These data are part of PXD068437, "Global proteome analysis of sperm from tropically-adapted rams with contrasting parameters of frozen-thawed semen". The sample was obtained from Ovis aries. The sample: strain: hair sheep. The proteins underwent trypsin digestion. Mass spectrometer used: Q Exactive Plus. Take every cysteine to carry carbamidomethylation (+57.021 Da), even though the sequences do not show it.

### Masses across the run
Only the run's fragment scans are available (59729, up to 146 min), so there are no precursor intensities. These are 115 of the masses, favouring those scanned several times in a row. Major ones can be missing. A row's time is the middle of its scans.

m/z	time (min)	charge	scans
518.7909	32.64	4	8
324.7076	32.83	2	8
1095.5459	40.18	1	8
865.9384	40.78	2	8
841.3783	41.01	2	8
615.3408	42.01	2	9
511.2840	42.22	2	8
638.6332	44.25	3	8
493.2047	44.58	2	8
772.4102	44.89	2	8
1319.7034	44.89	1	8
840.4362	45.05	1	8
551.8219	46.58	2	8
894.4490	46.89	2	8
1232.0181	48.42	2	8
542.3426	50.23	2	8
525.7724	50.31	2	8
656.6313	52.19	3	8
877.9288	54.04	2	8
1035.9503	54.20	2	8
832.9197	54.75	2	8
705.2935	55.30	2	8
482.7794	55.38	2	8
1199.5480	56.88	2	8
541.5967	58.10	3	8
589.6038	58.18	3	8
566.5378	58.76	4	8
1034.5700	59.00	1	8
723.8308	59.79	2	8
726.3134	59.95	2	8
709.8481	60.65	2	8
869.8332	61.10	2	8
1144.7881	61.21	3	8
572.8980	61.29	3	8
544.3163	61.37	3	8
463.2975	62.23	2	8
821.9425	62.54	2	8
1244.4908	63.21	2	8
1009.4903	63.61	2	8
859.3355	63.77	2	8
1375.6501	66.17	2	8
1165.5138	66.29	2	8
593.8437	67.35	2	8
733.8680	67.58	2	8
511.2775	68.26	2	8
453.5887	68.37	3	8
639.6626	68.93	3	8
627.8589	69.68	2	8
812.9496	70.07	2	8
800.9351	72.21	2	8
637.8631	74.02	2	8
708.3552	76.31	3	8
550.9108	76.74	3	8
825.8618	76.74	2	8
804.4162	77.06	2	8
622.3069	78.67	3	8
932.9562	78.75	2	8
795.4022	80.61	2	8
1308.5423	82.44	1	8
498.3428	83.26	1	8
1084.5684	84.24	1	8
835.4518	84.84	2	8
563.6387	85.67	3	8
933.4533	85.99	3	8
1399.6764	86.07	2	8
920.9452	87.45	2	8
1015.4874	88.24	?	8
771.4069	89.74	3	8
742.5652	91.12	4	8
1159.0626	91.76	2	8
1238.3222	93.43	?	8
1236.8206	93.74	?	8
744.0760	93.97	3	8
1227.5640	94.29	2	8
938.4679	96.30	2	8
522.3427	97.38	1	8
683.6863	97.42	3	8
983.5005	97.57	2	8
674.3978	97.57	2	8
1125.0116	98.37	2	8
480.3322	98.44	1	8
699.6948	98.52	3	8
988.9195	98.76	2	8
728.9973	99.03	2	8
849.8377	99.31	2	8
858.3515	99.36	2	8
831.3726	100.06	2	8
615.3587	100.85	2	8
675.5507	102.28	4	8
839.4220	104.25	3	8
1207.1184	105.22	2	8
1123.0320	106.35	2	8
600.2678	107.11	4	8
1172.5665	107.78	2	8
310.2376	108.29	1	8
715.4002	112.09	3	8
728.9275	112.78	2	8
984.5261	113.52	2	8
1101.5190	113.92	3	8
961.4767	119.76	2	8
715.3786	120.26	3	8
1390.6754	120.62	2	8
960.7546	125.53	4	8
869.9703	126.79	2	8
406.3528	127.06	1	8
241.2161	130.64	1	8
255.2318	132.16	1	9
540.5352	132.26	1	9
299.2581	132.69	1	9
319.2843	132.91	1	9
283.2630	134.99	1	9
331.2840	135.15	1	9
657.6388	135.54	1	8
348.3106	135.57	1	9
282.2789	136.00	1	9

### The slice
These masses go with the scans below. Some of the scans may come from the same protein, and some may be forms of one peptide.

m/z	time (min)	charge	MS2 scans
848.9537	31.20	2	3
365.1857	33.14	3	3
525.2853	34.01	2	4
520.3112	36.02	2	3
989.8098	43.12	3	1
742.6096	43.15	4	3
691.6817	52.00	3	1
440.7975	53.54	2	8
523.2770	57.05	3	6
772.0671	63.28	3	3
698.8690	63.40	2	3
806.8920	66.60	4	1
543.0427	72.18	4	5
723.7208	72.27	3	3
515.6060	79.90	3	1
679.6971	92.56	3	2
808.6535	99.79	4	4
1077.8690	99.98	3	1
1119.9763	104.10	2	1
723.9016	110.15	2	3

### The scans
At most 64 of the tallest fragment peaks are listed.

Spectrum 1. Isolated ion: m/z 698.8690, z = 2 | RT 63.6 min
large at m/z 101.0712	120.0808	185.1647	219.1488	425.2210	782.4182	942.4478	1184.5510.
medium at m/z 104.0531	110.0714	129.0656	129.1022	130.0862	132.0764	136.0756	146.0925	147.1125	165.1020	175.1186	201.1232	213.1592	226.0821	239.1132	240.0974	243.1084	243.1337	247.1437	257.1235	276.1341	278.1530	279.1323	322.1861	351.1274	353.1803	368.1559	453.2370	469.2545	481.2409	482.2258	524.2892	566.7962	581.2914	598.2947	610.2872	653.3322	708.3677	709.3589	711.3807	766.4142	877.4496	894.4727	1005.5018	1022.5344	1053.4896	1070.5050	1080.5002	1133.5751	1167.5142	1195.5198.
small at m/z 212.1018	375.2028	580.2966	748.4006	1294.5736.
Sequences that fit:
  VFQQQLEVFMK (near certain, 99%)
Ions assigned: 120.08 -> imm F | 219.15 -> a2 | 101.07 -> imm Q | 425.22 -> y3 | 147.11 -> y1 | 129.10 -> y1-H2O | 524.29 -> y4 | 278.15 -> y2 | 247.14 -> b2 | 766.41 -> y6 | 653.33 -> y5 | 130.09 -> y1-NH3 | 1005.50 -> y8-NH3 | 566.80 -> y9-H2O^2 | 894.47 -> y7 | 877.45 -> y7-NH3 | 1022.53 -> y8 | 104.05 -> imm M | 375.20 -> b3 | 748.40 -> y6-H2O
Likely co-fragmented peptide: LVNQCALEFFR [z=2] - 175.12 -> y1 | 213.16 -> b2 | 322.19 -> y2 | 469.25 -> y3 | 598.29 -> y4 | 711.38 -> y5 | 782.42 -> y6 | 942.45 -> y7 | 1070.51 -> y8 | 1184.55 -> y9

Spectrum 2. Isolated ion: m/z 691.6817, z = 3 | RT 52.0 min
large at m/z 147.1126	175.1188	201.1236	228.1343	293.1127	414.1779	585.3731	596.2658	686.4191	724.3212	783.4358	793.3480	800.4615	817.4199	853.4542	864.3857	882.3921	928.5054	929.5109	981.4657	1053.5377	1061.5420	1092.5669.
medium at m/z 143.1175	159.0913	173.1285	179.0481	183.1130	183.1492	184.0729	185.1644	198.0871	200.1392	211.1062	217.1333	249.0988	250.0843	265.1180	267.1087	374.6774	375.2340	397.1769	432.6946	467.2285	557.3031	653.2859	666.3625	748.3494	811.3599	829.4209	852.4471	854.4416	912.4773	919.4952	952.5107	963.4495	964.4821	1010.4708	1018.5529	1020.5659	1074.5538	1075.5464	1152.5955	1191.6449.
Sequences that fit:
  HTDLEGASAVYENTPISLR (near certain, 99%)
Ions assigned: 585.37 -> y5 | 1092.57 -> y9 | 800.46 -> y7 | 882.39 -> b9 | 175.12 -> y1 | 793.35 -> b15^2 | 929.51 -> y8 | 864.39 -> b9-H2O | 981.47 -> b10 | 201.12 -> internal IS | 724.32 -> b7 | 596.27 -> b5 | 686.42 -> y6 | 783.44 -> y7-NH3 | 293.11 -> internal YE | 1075.55 -> y9-NH3 | 912.48 -> y8-NH3 | 173.13 -> internal IS-CO | 811.36 -> b8 | 397.18 -> b8-H2O^2 | 467.23 -> b4 | 666.36 -> y12-H2O^2 | 963.45 -> b10-H2O | 375.23 -> y3 | 265.12 -> internal YE-CO | 183.11 -> internal IS-H2O | 1191.64 -> y10 | 653.29 -> b6 | 1074.55 -> y9-H2O | 432.69 -> b9-H2O^2

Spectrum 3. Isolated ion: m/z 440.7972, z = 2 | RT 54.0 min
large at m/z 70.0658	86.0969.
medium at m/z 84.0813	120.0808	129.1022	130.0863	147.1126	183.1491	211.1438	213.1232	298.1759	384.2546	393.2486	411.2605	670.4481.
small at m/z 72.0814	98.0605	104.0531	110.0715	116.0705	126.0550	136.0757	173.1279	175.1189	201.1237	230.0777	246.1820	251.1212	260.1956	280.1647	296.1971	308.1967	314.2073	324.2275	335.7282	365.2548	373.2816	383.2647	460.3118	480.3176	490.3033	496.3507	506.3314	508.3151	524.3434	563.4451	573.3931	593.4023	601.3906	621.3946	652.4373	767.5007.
Sequences that fit:
  LPPLSLLK (near certain, 99%)
Ions assigned: 70.07 -> imm P | 86.10 -> imm L/I | 183.15 -> a2 | 670.45 -> y6 | 384.25 -> y7^2 | 211.14 -> b2 | 147.11 -> y1 | 129.10 -> y1-H2O | 298.18 -> internal PLS | 130.09 -> y1-NH3 | 411.26 -> internal PLSL | 84.08 -> imm K-NH3 | 335.73 -> y6^2 | 460.31 -> y4 | 280.16 -> internal PLS-H2O | 260.20 -> y2 | 201.12 -> internal LS | 508.32 -> b5 | 573.39 -> y5 | 767.50 -> y7 | 524.34 -> internal PLSLL | 373.28 -> y3 | 621.39 -> b6 | 480.32 -> a5 | 308.20 -> b3 | 173.13 -> internal LS-CO | 296.20 -> internal LSL-H2O | 593.40 -> a6 | 314.21 -> internal LSL | 652.44 -> y6-H2O | 490.30 -> b5-H2O

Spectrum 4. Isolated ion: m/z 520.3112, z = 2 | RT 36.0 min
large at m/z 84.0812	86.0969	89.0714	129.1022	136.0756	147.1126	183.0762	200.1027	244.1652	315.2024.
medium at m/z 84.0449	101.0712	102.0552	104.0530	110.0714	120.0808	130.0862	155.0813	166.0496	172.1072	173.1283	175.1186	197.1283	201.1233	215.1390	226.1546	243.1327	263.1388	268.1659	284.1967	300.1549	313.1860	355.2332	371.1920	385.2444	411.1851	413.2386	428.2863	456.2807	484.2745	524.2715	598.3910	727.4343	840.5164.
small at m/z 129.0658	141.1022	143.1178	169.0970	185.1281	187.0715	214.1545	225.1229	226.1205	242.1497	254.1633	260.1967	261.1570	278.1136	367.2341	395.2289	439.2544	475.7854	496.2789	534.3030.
Sequences that fit:
  AQLEGIIAPK (near certain, 99%)
Ions assigned: 200.10 -> b2 | 86.10 -> imm L/I | 244.17 -> y2 | 183.08 -> b2-NH3 | 315.20 -> y3 | 129.10 -> y1-H2O | 84.08 -> imm K-NH3 | 147.11 -> y1 | 300.15 -> internal LEG | 840.52 -> y8 | 598.39 -> y6 | 727.43 -> y7 | 413.24 -> internal LEGI | 428.29 -> y4 | 226.15 -> y2-H2O | 84.04 -> imm E-H2O | 371.19 -> internal QLE | 215.14 -> internal LE-CO | 130.09 -> y1-NH3 | 243.13 -> internal LE | 102.06 -> imm E | 284.20 -> internal GII | 313.19 -> b3 | 172.11 -> a2 | 101.07 -> imm Q | 355.23 -> internal GIIA | 187.07 -> internal EG | 169.10 -> internal AP | 475.79 -> y9-H2O^2 | 185.13 -> internal IA | 141.10 -> internal AP-CO | 225.12 -> internal LE-H2O | 214.15 -> internal QL-CO | 242.15 -> internal QL

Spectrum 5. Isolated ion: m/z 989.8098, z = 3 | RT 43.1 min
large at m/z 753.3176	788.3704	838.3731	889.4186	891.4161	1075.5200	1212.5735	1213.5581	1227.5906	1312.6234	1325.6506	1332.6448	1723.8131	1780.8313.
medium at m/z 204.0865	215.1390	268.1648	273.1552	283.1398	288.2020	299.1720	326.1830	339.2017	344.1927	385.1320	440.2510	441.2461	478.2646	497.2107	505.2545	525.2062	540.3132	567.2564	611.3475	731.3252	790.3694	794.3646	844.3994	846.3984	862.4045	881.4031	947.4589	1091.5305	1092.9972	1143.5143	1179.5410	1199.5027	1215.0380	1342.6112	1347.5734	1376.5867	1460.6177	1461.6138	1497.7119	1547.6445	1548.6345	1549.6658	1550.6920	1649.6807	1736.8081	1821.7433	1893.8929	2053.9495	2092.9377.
Sequences that fit:
  ASGKPVAATMCIGPEGDLHSVTPGECAVR (near certain, 99%)
Ions assigned: 788.37 -> y7 | 1075.52 -> y10 | 889.42 -> y8 | 1780.83 -> y17 | 1227.59 -> b13-NH3 | 1212.57 -> y11 | 1723.81 -> y16 | 1312.62 -> y25^2 | 1325.65 -> y12 | 273.16 -> internal SGK | 268.16 -> internal PVA | 1497.71 -> y14 | 326.18 -> b4-H2O | 1893.89 -> y18 | 540.31 -> b6 | 2053.95 -> y19 | 344.19 -> b4 | 339.20 -> internal PVAA | 947.46 -> y18^2 | 505.25 -> y4 | 441.25 -> b5 | 1093.00 -> y20^2 | 440.25 -> internal PVAAT | 862.40 -> y16^2 | 1143.51 -> y21^2 | 611.35 -> b7

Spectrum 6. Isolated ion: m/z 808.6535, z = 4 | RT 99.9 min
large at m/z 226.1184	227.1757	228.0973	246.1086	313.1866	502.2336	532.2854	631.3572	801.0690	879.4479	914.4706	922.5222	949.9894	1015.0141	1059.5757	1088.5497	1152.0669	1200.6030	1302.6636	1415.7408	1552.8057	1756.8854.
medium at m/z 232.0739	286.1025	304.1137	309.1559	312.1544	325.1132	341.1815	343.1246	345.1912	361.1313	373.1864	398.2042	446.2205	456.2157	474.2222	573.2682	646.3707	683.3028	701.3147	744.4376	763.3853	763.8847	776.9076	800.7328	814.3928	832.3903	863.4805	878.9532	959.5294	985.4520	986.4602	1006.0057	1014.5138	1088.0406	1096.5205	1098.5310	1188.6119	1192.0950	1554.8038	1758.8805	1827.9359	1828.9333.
Sequences that fit:
  SGTIGSSELPGAFEAAGFHLNEHLYNMIIR (near certain, 99%)
Ions assigned: 1200.60 -> y21^2 | 246.11 -> b3 | 1302.66 -> y10 | 949.99 -> y16^2 | 228.10 -> b3-H2O | 1552.81 -> y12 | 226.12 -> internal PGA | 1059.58 -> y8 | 1415.74 -> y11 | 922.52 -> y7 | 801.07 -> y21^3 isotope | 1015.01 -> y17^2 isotope | 1088.55 -> y18^2 isotope | 879.45 -> y14^2 isotope | 1152.07 -> y20^2 | 227.18 -> internal II | 914.47 -> y15^2 | 502.23 -> internal PGAFE | 1756.89 -> y14 | 776.91 -> y12^2 | 1014.51 -> y17^2 | 878.95 -> y14^2 | 646.37 -> y5 | 1188.61 -> y9 | 341.18 -> b4-H2O | 701.31 -> b8-H2O | 800.73 -> y21^3 | 1088.04 -> y18^2 | 1828.93 -> y15 isotope | 286.10 -> internal SSE-H2O | 1192.10 -> y21-NH3^2 | 373.19 -> internal PGAF | 814.39 -> b9-H2O | 398.20 -> b5-H2O | 1827.94 -> y15 | 573.27 -> internal PGAFEA | 1006.01 -> y17-NH3^2 | 304.11 -> internal SSE

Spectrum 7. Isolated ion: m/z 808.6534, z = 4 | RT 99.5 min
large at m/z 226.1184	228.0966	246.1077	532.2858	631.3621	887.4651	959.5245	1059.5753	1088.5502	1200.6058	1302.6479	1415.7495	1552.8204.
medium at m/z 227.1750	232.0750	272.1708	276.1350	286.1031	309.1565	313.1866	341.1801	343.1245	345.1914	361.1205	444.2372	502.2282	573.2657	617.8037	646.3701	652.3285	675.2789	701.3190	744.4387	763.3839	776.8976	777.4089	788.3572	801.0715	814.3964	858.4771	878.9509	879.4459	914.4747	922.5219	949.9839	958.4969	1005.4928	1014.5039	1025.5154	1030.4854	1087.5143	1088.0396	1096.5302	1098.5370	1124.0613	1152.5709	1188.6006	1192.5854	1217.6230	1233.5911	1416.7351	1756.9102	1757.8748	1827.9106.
The same precursor as scan 6 and at about the same time. Shared peaks include scan 6's y14, y14^2, y15, y15^2, y16^2, y17^2, y18^2 and y21^2.
Sequences that fit:
  SGTIGSSELPGAFEAAGFHLNEHLYNMIIR (very likely, 90%)
Ions assigned: 1200.61 -> y21^2 | 246.11 -> b3 | 1302.65 -> y10 | 1415.75 -> y11 | 228.10 -> b3-H2O | 226.12 -> internal PGA | 1552.82 -> y12 | 1059.58 -> y8 | 1088.55 -> y18^2 isotope | 922.52 -> y7 | 949.98 -> y16^2 | 914.47 -> y15^2 | 879.45 -> y14^2 isotope | 1014.50 -> y17^2 | 502.23 -> internal PGAFE | 573.27 -> internal PGAFEA | 878.95 -> y14^2 | 341.18 -> b4-H2O | 701.32 -> b8-H2O | 1756.91 -> y14 | 646.37 -> y5 | 1188.60 -> y9 | 1005.49 -> y17-H2O^2 | 1088.04 -> y18^2 | 276.14 -> internal GAF | 814.40 -> b9-H2O | 776.90 -> y12^2 | 1827.91 -> y15

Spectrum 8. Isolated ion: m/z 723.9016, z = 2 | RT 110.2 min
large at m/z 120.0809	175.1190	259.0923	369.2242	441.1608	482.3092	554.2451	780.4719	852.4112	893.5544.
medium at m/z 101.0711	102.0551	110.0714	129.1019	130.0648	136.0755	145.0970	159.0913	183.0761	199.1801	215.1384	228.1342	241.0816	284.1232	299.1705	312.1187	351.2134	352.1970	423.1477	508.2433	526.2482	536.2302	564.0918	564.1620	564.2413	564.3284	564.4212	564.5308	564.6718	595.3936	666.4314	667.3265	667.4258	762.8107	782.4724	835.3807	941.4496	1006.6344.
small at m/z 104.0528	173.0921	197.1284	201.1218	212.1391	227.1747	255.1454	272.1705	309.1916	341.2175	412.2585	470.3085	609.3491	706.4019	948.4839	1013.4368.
Sequences that fit:
  [Gln->pyro-Glu]-QAEEILNAILPPR (near certain, 99%)
Ions assigned: 369.22 -> y3 | 441.16 -> b4 | 893.55 -> y8 | 852.41 -> b8 | 780.47 -> y7 | 175.12 -> y1 | 259.09 -> internal EE | 554.25 -> b5 | 482.31 -> y4 | 312.12 -> b3 | 241.08 -> internal EE-H2O | 666.43 -> y6 | 595.39 -> y5 | 352.20 -> y3-NH3 | 102.06 -> imm E | 101.07 -> imm Q | 526.25 -> a5 | 299.17 -> internal LNA | 199.18 -> internal IL-CO | 351.21 -> y3-H2O | 183.08 -> b2 | 423.15 -> b4-H2O | 1006.63 -> y9 | 228.13 -> internal LN | 667.33 -> b6 | 835.38 -> b8-NH3 | 284.12 -> a3 | 536.23 -> b5-H2O | 272.17 -> y2 | 255.15 -> y2-NH3 | 412.26 -> internal ILNA | 227.17 -> internal IL | 341.22 -> internal ILN

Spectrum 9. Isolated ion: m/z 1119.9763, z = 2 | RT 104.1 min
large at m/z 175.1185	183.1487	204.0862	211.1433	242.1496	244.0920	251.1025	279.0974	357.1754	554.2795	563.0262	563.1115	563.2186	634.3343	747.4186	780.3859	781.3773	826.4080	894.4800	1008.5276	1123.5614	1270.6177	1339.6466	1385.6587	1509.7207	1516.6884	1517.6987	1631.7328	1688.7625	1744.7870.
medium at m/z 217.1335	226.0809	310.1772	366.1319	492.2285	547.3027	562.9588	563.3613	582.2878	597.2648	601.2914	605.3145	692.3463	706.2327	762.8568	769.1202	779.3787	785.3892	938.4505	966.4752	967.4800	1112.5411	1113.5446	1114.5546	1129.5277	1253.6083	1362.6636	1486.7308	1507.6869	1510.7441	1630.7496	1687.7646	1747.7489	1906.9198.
Sequences that fit:
  YSDEGGNMDFDNFISCLVR (near certain, 99%)
Ions assigned: 634.33 -> y5 | 1385.66 -> y11 | 1008.53 -> y8 | 1270.62 -> y10 | 1744.79 -> y15 | 1123.56 -> y9 | 747.42 -> y6 | 1517.70 -> y12 isotope | 175.12 -> y1 | 894.48 -> y7 | 244.09 -> internal EGG | 251.10 -> b2 | 1516.69 -> y12 | 1688.76 -> y14 isotope | 1687.76 -> y14 | 1253.61 -> y10-NH3 | 1630.75 -> y13 | 366.13 -> b3 | 547.30 -> y4 | 226.08 -> internal EGG-H2O | 706.23 -> b7-NH3

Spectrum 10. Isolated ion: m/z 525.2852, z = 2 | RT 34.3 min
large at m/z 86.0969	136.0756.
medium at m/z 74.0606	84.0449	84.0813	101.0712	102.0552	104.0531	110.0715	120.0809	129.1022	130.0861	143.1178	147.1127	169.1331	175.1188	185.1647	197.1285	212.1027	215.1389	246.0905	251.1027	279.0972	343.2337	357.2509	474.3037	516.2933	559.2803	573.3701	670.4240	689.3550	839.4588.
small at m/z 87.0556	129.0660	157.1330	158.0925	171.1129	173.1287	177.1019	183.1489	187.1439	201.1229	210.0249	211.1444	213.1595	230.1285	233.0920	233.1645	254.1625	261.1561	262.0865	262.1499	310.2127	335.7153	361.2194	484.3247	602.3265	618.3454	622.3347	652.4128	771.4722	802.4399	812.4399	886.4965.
Sequences that fit:
  YDTPVLVSR (near certain, 99%)
Ions assigned: 86.10 -> imm L/I | 136.08 -> imm Y | 175.12 -> y1 | 185.16 -> internal VL-CO | 670.42 -> y6 | 279.10 -> b2 | 474.30 -> y4 | 689.36 -> b6 | 197.13 -> internal PV | 573.37 -> y5 | 169.13 -> internal PV-CO | 74.06 -> imm T | 251.10 -> a2 | 310.21 -> internal PVL | 771.47 -> y7 | 361.22 -> y3 | 335.72 -> y6^2 | 213.16 -> internal VL | 262.15 -> y2 | 158.09 -> y1-NH3 | 886.50 -> y8 | 652.41 -> y6-H2O

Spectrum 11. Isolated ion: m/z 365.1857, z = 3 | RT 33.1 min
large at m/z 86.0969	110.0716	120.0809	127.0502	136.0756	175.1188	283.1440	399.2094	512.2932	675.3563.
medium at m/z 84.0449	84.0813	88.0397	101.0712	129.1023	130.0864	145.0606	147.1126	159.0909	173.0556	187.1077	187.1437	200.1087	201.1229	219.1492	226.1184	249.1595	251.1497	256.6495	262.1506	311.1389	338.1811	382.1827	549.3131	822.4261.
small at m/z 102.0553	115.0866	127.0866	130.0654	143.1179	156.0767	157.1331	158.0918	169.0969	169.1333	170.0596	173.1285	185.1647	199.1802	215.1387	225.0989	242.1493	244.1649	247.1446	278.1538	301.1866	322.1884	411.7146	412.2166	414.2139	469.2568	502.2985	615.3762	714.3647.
Sequences that fit:
  GDVFYLHSR (near certain, 99%)
Ions assigned: 120.08 -> imm F | 86.10 -> imm L/I | 136.08 -> imm Y | 512.29 -> y4 | 399.21 -> y3 | 675.36 -> y5 | 175.12 -> y1 | 110.07 -> imm H | 283.14 -> internal FY-CO | 262.15 -> y2 | 219.15 -> internal VF-CO | 251.15 -> internal LH | 145.06 -> a2 | 173.06 -> b2 | 338.18 -> y5^2 | 200.11 -> y3^2 | 311.14 -> internal FY | 822.43 -> y6 | 256.65 -> y4^2 | 382.18 -> y3-NH3 | 88.04 -> imm D | 247.14 -> internal VF | 411.71 -> y6^2 | 225.10 -> internal HS | 158.09 -> y1-NH3 | 414.21 -> internal YLH

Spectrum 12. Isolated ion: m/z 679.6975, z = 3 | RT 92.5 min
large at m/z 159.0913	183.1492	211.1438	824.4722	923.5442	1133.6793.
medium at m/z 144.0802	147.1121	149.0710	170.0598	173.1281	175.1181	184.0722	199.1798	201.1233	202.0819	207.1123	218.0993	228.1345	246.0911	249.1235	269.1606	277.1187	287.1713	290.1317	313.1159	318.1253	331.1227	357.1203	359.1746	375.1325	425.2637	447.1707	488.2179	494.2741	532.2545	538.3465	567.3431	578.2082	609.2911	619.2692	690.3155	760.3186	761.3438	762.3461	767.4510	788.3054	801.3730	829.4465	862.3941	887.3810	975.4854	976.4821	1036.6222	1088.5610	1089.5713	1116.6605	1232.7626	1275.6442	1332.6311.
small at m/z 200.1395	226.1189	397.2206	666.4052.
Sequences that fit:
  WMEMNLVPLVGTQIHLR (near certain, 99%)
Ions assigned: 1133.68 -> y10 | 824.47 -> y7 | 159.09 -> imm W | 923.54 -> y8 | 211.14 -> internal PL | 183.15 -> internal PL-CO | 175.12 -> y1 | 375.13 -> internal EMN | 246.09 -> internal MN | 290.13 -> a2 | 1116.66 -> y10-NH3 | 359.17 -> internal MNL | 228.13 -> internal NL | 488.22 -> internal EMNL | 318.13 -> b2 | 425.26 -> y3 | 567.34 -> y10^2 | 447.17 -> b3 | 357.12 -> internal EMN-H2O | 788.31 -> b6-NH3 | 767.45 -> y6 | 1232.76 -> y11 | 1036.62 -> y9 | 887.38 -> b7-NH3 | 538.35 -> y4 | 578.21 -> b4 | 666.41 -> y5 | 200.14 -> internal NL-CO

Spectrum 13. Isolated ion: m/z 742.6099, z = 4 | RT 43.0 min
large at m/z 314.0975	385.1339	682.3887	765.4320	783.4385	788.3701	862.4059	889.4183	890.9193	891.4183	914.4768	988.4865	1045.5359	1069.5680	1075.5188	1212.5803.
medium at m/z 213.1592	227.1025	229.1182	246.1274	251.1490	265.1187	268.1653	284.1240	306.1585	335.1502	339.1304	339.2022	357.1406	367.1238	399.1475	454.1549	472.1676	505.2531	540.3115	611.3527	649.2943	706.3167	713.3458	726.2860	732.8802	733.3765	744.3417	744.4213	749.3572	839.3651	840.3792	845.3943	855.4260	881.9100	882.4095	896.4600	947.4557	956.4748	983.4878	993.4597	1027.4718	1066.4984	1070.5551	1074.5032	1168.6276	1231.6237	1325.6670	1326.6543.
Same neutral mass as scan 5, at another charge and at about the same time. Recurring here: scan 5's y4, y7, y8, y10, y11, y12, y16^2 and y18^2.
Sequences that fit:
  ASGKPVAATMCIGPEGDLHSVTPGECAVR (near certain, 99%)
Ions assigned: 1075.52 -> y10 | 788.37 -> y7 | 889.42 -> y8 | 891.42 -> y17^2 isotope | 1212.58 -> y11 | 890.92 -> y17^2 | 783.44 -> b9 | 988.49 -> y9 | 862.41 -> y16^2 | 765.43 -> b9-H2O | 682.39 -> b8 | 914.48 -> b10 | 611.35 -> b7 | 1074.50 -> b11 | 947.46 -> y18^2 | 251.15 -> internal LH | 1325.67 -> y12 | 1027.47 -> y19^2 | 399.15 -> internal PEGD | 882.41 -> y17-NH3^2 | 505.25 -> y4 | 749.36 -> y14^2 | 540.31 -> b6 | 881.91 -> y17-H2O^2 | 268.17 -> internal PVA | 649.29 -> internal PEGDLH | 284.12 -> internal GPE | 339.20 -> internal PVAA | 896.46 -> b10-H2O | 229.12 -> internal DL | 227.10 -> internal PE

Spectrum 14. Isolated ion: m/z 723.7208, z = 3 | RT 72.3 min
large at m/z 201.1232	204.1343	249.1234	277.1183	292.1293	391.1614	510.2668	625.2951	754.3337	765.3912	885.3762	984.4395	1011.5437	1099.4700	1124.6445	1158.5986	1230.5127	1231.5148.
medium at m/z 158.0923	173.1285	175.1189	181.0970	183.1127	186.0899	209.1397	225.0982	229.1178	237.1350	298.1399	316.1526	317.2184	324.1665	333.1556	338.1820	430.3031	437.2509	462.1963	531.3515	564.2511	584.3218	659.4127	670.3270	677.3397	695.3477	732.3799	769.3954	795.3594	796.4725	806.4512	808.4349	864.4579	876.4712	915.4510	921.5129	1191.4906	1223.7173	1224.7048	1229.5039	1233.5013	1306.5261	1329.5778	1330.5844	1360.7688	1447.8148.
Sequences that fit:
  FENAFLSHVISQHQTLLGK (near certain, 99%)
Ions assigned: 249.12 -> a2 | 1158.60 -> b10 | 277.12 -> b2 | 1124.64 -> y10 | 204.13 -> y2 | 391.16 -> b3 | 333.16 -> internal NAF | 317.22 -> y3 | 1223.72 -> y11 | 796.47 -> y7 | 324.17 -> internal SHV | 531.35 -> y5 | 1447.81 -> y13 | 659.41 -> y6 | 437.25 -> internal LSHV | 338.18 -> internal LSH | 462.20 -> b4 | 430.30 -> y4 | 1360.77 -> y12

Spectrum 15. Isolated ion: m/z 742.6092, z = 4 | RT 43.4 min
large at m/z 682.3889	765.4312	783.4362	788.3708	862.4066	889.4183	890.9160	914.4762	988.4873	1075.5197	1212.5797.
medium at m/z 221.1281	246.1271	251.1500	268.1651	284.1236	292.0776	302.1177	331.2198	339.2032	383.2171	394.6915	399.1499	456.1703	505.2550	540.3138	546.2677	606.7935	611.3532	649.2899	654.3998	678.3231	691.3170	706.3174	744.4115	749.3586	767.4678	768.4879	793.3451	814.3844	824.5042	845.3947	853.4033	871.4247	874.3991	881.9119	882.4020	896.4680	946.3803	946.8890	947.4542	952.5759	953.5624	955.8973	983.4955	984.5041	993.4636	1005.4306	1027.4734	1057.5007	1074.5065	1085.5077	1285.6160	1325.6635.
The same neutral mass as scan 5, in a different charge state and at about the same time. The peaks in common include that scan's y4, y7, y8, y10, y11, y12, y16^2 and y18^2.
Sequences that fit:
  ASGKPVAATMCIGPEGDLHSVTPGECAVR (near certain, 99%)
Ions assigned: 788.37 -> y7 | 1075.52 -> y10 | 889.42 -> y8 | 890.92 -> y17^2 | 1212.58 -> y11 | 783.44 -> b9 | 682.39 -> b8 | 988.49 -> y9 | 862.41 -> y16^2 | 765.43 -> b9-H2O | 914.48 -> b10 | 1074.51 -> b11 | 1325.66 -> y12 | 611.35 -> b7 | 399.15 -> internal PEGD | 947.45 -> y18^2 | 505.26 -> y4 | 882.40 -> y17-NH3^2 | 691.32 -> y6 | 896.47 -> b10-H2O | 649.29 -> internal PEGDLH | 284.12 -> internal GPE | 540.31 -> b6 | 221.13 -> b5^2 | 1027.47 -> y19^2 | 749.36 -> y14^2 | 383.22 -> b9-H2O^2 | 606.79 -> y11^2 | 339.20 -> internal PVAA | 881.91 -> y17-H2O^2 | 853.40 -> y16-H2O^2 | 292.08 -> internal MC | 251.15 -> internal LH | 394.69 -> y7^2 | 268.17 -> internal PVA

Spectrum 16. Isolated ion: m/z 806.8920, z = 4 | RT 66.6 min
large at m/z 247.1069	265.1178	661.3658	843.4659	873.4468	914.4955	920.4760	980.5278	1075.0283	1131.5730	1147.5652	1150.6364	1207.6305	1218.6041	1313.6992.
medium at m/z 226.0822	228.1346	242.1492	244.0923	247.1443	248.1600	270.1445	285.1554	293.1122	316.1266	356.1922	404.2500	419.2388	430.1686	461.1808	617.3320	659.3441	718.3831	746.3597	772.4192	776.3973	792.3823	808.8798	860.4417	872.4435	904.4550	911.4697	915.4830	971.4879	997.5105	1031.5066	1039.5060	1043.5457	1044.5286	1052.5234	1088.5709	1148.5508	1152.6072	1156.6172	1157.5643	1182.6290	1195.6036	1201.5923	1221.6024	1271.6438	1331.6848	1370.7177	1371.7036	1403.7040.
Sequences that fit:
  EYWENLQIASGRPYNPSMSKPDAWGVTK (very likely, 90%)
Ions assigned: 873.45 -> y8 | 265.12 -> a2 | 1075.03 -> y20^2 | 1131.57 -> y21^2 | 661.37 -> y6 | 404.25 -> y4 | 1088.57 -> y10 | 356.19 -> internal NLQ | 293.11 -> b2 | 248.16 -> y2 | 461.18 -> b3-H2O | 1195.60 -> y22^2 | 1039.51 -> y19^2 | 1201.59 -> y11-H2O | 430.17 -> internal WEN | 1403.70 -> y13 | 776.40 -> y7

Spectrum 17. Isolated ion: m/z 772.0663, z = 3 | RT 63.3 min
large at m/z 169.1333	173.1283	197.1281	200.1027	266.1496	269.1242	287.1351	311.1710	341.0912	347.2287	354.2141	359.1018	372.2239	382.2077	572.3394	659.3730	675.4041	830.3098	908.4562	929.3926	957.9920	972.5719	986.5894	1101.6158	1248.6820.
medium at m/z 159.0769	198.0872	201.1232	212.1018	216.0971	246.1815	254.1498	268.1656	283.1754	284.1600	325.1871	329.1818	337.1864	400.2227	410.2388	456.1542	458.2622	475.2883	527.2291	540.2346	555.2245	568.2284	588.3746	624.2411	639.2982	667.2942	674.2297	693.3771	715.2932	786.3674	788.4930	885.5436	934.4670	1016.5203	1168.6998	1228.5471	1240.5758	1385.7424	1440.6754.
Sequences that fit:
  AGASIVGVNCHFDPTISLQTVK (near certain, 99%)
Ions assigned: 986.59 -> y9 | 269.12 -> b4-H2O | 675.40 -> y6 | 311.17 -> internal SLQ-H2O | 1248.68 -> y11 | 1101.62 -> y10 | 908.46 -> y16^2 | 287.14 -> b4 | 957.99 -> y17^2 | 382.21 -> b5-H2O | 347.23 -> y3 | 372.22 -> a5 | 200.10 -> b3 | 198.09 -> internal GAS-H2O | 1385.74 -> y12 | 475.29 -> y4 | 246.18 -> y2 | 216.10 -> internal GAS | 458.26 -> y4-NH3 | 588.37 -> y5 | 329.18 -> internal SLQ | 400.22 -> b5 | 788.49 -> y7 | 693.38 -> y12^2
Likely co-fragmented peptide: CSQPVSILSPNTLK [z=2] - 572.34 -> y5 | 659.37 -> y6 | 885.54 -> y8 | 972.57 -> y9 | 1168.70 -> y11

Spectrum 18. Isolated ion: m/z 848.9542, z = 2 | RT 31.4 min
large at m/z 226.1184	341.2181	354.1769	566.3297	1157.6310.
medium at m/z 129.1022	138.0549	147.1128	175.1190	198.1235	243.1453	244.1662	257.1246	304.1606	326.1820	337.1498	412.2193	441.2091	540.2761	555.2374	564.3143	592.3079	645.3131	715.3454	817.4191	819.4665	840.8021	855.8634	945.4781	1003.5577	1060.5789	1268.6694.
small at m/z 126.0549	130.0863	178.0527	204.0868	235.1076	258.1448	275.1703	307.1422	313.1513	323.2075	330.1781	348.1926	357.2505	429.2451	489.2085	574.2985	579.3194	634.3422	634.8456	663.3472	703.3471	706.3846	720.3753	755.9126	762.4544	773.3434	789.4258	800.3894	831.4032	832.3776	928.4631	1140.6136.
Sequences that fit:
  VSPQQPGPSGPVPQPPK (near certain, 99%)
Ions assigned: 1157.63 -> y12 | 341.22 -> y3 | 354.18 -> internal PQQ | 226.12 -> internal PQ | 566.33 -> y5 | 1060.58 -> y11 | 1003.56 -> y10 | 244.17 -> y2 | 1268.67 -> y13-NH3 | 819.47 -> y8 | 129.10 -> y1-H2O | 441.21 -> internal SPQQ | 257.12 -> internal QQ | 147.11 -> y1 | 540.28 -> b5 | 198.12 -> internal PQ-CO | 412.22 -> b4 | 579.32 -> y12^2 | 762.45 -> y7 | 1140.61 -> y12-NH3 | 634.85 -> y13-H2O^2 isotope | 313.15 -> internal SPQ | 634.34 -> y13-H2O^2 | 130.09 -> y1-NH3 | 323.21 -> y3-H2O

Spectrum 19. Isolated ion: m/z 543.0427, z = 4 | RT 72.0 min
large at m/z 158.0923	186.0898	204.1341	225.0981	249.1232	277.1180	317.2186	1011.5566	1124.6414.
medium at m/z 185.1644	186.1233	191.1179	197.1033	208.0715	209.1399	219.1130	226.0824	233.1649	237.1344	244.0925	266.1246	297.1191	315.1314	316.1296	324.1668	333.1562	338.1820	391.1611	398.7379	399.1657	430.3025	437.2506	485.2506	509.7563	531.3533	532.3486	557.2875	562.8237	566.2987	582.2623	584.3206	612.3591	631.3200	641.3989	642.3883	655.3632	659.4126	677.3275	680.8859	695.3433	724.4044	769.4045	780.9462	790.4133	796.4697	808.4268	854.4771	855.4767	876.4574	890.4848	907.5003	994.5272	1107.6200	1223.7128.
Same neutral mass as scan 14, in a different charge state and at about the same time. Recurring here: scan 14's y2, y3, y4, y5, y6, y7, y10 and y11.
Sequences that fit:
  FENAFLSHVISQHQTLLGK (near certain, 99%)
Ions assigned: 249.12 -> a2 | 204.13 -> y2 | 225.10 -> internal SH | 1124.64 -> y10 | 317.22 -> y3 | 277.12 -> b2 | 1011.56 -> y9 | 333.16 -> internal NAF | 531.35 -> y5 | 324.17 -> internal SHV | 796.47 -> y7 | 1223.71 -> y11 | 437.25 -> internal LSHV | 338.18 -> internal LSH | 659.41 -> y6 | 237.13 -> internal HV | 226.08 -> internal EN-H2O | 724.40 -> y13^2 | 186.12 -> y2-H2O | 191.12 -> internal AF-CO | 297.12 -> internal ENA-H2O | 612.36 -> y11^2 | 642.39 -> y6-NH3 | 780.95 -> y14^2 | 391.16 -> b3 | 219.11 -> internal AF | 209.14 -> internal HV-CO | 680.89 -> y12^2 | 244.09 -> internal EN | 398.74 -> y7^2 | 1107.62 -> y10-NH3 | 430.30 -> y4 | 562.82 -> y10^2 | 266.12 -> internal QH | 641.40 -> y6-H2O | 907.50 -> y8-NH3 | 197.10 -> internal SH-CO | 854.48 -> y15^2 | 315.13 -> internal ENA | 485.25 -> internal FLSH | 994.53 -> y9-NH3

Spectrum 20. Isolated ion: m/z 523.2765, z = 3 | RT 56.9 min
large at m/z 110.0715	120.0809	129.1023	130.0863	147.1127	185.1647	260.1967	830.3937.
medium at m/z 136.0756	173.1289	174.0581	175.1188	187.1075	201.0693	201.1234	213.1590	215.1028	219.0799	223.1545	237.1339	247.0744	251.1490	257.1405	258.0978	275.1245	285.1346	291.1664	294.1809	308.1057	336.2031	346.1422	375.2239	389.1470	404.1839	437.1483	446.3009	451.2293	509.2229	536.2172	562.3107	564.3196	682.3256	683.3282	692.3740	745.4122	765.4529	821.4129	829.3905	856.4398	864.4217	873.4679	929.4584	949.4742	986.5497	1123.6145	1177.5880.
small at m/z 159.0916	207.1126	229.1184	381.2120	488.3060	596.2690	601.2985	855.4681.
Sequences that fit:
  MDVVHLQEQLDLK (near certain, 99%)
Ions assigned: 110.07 -> imm H | 147.11 -> y1 | 129.10 -> y1-H2O | 260.20 -> y2 | 130.09 -> y1-NH3 | 986.55 -> y8 | 451.23 -> internal DVVH | 562.31 -> y9^2 | 247.07 -> b2 | 873.47 -> y7 | 856.44 -> y7-NH3 | 1123.61 -> y9 | 745.41 -> y6 | 346.14 -> b3 | 336.20 -> internal VVH | 219.08 -> a2 | 375.22 -> y3 | 488.31 -> y4

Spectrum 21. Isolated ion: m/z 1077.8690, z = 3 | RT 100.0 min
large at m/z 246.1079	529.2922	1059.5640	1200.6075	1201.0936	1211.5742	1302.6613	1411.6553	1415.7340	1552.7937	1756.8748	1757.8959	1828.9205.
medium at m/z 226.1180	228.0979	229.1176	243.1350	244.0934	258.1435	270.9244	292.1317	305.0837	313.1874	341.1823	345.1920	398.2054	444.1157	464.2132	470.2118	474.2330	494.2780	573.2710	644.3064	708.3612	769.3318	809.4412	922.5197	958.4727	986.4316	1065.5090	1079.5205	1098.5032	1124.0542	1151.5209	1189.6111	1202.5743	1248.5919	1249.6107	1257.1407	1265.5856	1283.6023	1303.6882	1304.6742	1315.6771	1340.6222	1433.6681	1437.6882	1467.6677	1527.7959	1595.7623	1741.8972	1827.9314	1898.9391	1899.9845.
Same neutral mass as scan 6, at another charge and at about the same time. Recurring here: scan 6's y7, y8, y10, y11, y12, y14, y15 and y21^2.
Sequences that fit:
  SGTIGSSELPGAFEAAGFHLNEHLYNMIIR (very likely, 90%)
Ions assigned: 1200.61 -> y21^2 | 1552.79 -> y12 | 1059.56 -> y8 | 1828.92 -> y15 isotope | 1415.73 -> y11 | 246.11 -> b3 | 1756.87 -> y14 | 1302.66 -> y10 | 226.12 -> internal PGA | 228.10 -> b3-H2O | 341.18 -> b4-H2O | 1827.93 -> y15 | 922.52 -> y7 | 809.44 -> y6 | 1079.52 -> y18-NH3^2 | 1898.94 -> y16 | 1257.14 -> y22^2 | 398.21 -> b5-H2O | 258.14 -> internal IGS

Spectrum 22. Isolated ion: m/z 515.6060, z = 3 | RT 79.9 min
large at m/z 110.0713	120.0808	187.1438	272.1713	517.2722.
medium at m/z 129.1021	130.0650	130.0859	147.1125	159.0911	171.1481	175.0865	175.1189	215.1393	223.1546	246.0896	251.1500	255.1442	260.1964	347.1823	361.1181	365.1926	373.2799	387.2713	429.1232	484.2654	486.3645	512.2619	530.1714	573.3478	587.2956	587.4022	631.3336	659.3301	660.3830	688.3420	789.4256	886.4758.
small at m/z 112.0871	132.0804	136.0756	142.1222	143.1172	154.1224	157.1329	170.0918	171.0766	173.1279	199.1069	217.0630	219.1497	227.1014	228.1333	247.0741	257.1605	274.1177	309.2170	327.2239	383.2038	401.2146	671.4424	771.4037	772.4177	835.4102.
Sequences that fit:
  HINFFPESWLVR (near certain, 99%)
Ions assigned: 120.08 -> imm F | 517.27 -> y8^2 | 110.07 -> imm H | 886.48 -> y7 | 175.12 -> y1 | 660.38 -> y5 | 512.26 -> b4 | 159.09 -> imm W | 251.15 -> b2 | 347.18 -> b3-H2O | 484.27 -> a4 | 789.43 -> y6 | 223.15 -> a2 | 365.19 -> b3 | 659.33 -> b5 | 573.35 -> y4 | 387.27 -> y3 | 631.33 -> a5 | 199.11 -> internal PE-CO | 227.10 -> internal PE | 228.13 -> internal IN | 257.16 -> y2-NH3 | 274.12 -> internal SW | 112.09 -> imm R-NH3

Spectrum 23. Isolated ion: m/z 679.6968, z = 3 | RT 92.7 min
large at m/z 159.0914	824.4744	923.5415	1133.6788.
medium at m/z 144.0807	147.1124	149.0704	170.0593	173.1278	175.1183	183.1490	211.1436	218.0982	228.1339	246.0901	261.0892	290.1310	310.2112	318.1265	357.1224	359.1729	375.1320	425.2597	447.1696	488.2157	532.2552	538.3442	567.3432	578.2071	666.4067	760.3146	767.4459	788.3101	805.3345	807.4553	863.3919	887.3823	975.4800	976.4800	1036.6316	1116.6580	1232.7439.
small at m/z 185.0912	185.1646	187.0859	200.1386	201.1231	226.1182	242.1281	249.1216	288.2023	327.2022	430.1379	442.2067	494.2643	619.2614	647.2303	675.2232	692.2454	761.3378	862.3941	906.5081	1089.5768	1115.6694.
The same precursor as scan 12 and at about the same time. The peaks in common include that scan's y5, y6, y7, y8, y9, y10, y10^2 and y11.
Sequences that fit:
  WMEMNLVPLVGTQIHLR (near certain, 99%)
Ions assigned: 1133.68 -> y10 | 824.47 -> y7 | 159.09 -> imm W | 923.54 -> y8 | 211.14 -> internal PL | 183.15 -> internal PL-CO | 290.13 -> a2 | 375.13 -> internal EMN | 175.12 -> y1 | 788.31 -> b6-NH3 | 359.17 -> internal MNL | 228.13 -> internal NL | 1116.66 -> y10-NH3 | 357.12 -> internal EMN-H2O | 805.33 -> b6 | 425.26 -> y3 | 246.09 -> internal MN | 767.45 -> y6 | 488.22 -> internal EMNL | 447.17 -> b3 | 318.13 -> b2 | 887.38 -> b7-NH3 | 567.34 -> y10^2 | 807.46 -> y7-NH3 | 538.34 -> y4 | 1036.63 -> y9 | 1232.74 -> y11 | 310.21 -> internal LVP | 666.41 -> y5 | 578.21 -> b4 | 261.09 -> internal ME | 675.22 -> b5-NH3 | 200.14 -> internal NL-CO | 692.25 -> b5 | 1115.67 -> y10-H2O | 288.20 -> y2 | 327.20 -> internal NLV | 906.51 -> y8-NH3

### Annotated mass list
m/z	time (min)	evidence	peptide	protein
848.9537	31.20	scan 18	VSPQQPGPSGPVPQPPK	DNALI1
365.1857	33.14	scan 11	GDVFYLHSR	ATP synthase subunit alpha (A0A8N7XJ64)
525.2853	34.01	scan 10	YDTPVLVSR	DNALI1
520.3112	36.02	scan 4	AQLEGIIAPK	DNALI1
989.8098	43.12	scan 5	ASGKPVAATMCIGPEGDLHSVTPGECAVR	Betaine--homocysteine S-methyltransferase 1 (A0A836A4Z2)
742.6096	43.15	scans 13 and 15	ASGKPVAATMCIGPEGDLHSVTPGECAVR	Betaine--homocysteine S-methyltransferase 1 (A0A836A4Z2)
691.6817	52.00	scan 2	HTDLEGASAVYENTPISLR	PH domain-containing protein (A0A835ZMC3)
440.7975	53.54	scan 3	LPPLSLLK	SERPINF2
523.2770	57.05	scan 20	MDVVHLQEQLDLK	DNALI1
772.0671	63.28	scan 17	AGASIVGVNCHFDPTISLQTVK	Betaine--homocysteine S-methyltransferase 1 (A0A836A4Z2)
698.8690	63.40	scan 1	VFQQQLEVFMK	Betaine--homocysteine S-methyltransferase 1 (A0A836A4Z2)
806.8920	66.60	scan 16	EYWENLQIASGRPYNPSMSKPDAWGVTK	Betaine--homocysteine S-methyltransferase 1 (A0A836A4Z2)
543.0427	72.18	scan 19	FENAFLSHVISQHQTLLGK	ATP synthase subunit alpha (A0A8N7XJ64)
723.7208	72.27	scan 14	FENAFLSHVISQHQTLLGK	ATP synthase subunit alpha (A0A8N7XJ64)
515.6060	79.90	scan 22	HINFFPESWLVR	PH domain-containing protein (A0A835ZMC3)
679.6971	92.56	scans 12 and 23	WMEMNLVPLVGTQIHLR	PH domain-containing protein (A0A835ZMC3)
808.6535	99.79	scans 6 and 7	SGTIGSSELPGAFEAAGFHLNEHLYNMIIR	CAPNS1
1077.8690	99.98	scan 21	SGTIGSSELPGAFEAAGFHLNEHLYNMIIR	CAPNS1
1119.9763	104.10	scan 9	YSDEGGNMDFDNFISCLVR	CAPNS1
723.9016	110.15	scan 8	[Gln->pyro-Glu]-QAEEILNAILPPR	DNALI1

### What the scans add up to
- Scans 1, 5, 13, 15, 16 and 17: 4 peptides of Betaine--homocysteine S-methyltransferase 1 (JEQ12_017779, A0A836A4Z2). These scans cover residues 246-256, 282-310, 314-335 and 456-483 of its 513 residues.
- Scans 2, 12, 22 and 23: 3 peptides of PH domain-containing protein (JEQ12_011722, A0A835ZMC3). These scans cover residues 3234-3250, 3344-3355 and 3426-3444 of its 3923 residues.
- Scans 4, 8, 10, 18 and 20: 5 peptides of Dynein axonemal light intermediate chain 1 (DNALI1, A0AC11C0E2). These scans cover residues 11-19, 33-49, 64-76, 97-109 and 248-257 of its 258 residues.
- Scans 6, 7, 9 and 21: 2 peptides of Calpain small subunit 1 (CAPNS1, A0AC11E1T4). These scans cover residues 253-282 and 284-302 of its 335 residues.
- Scans 11, 14 and 19: 2 peptides of ATP synthase subunit alpha (JEQ12_012011, A0A8N7XJ64). These scans cover residues 339-347 and 507-525 of its 553 residues.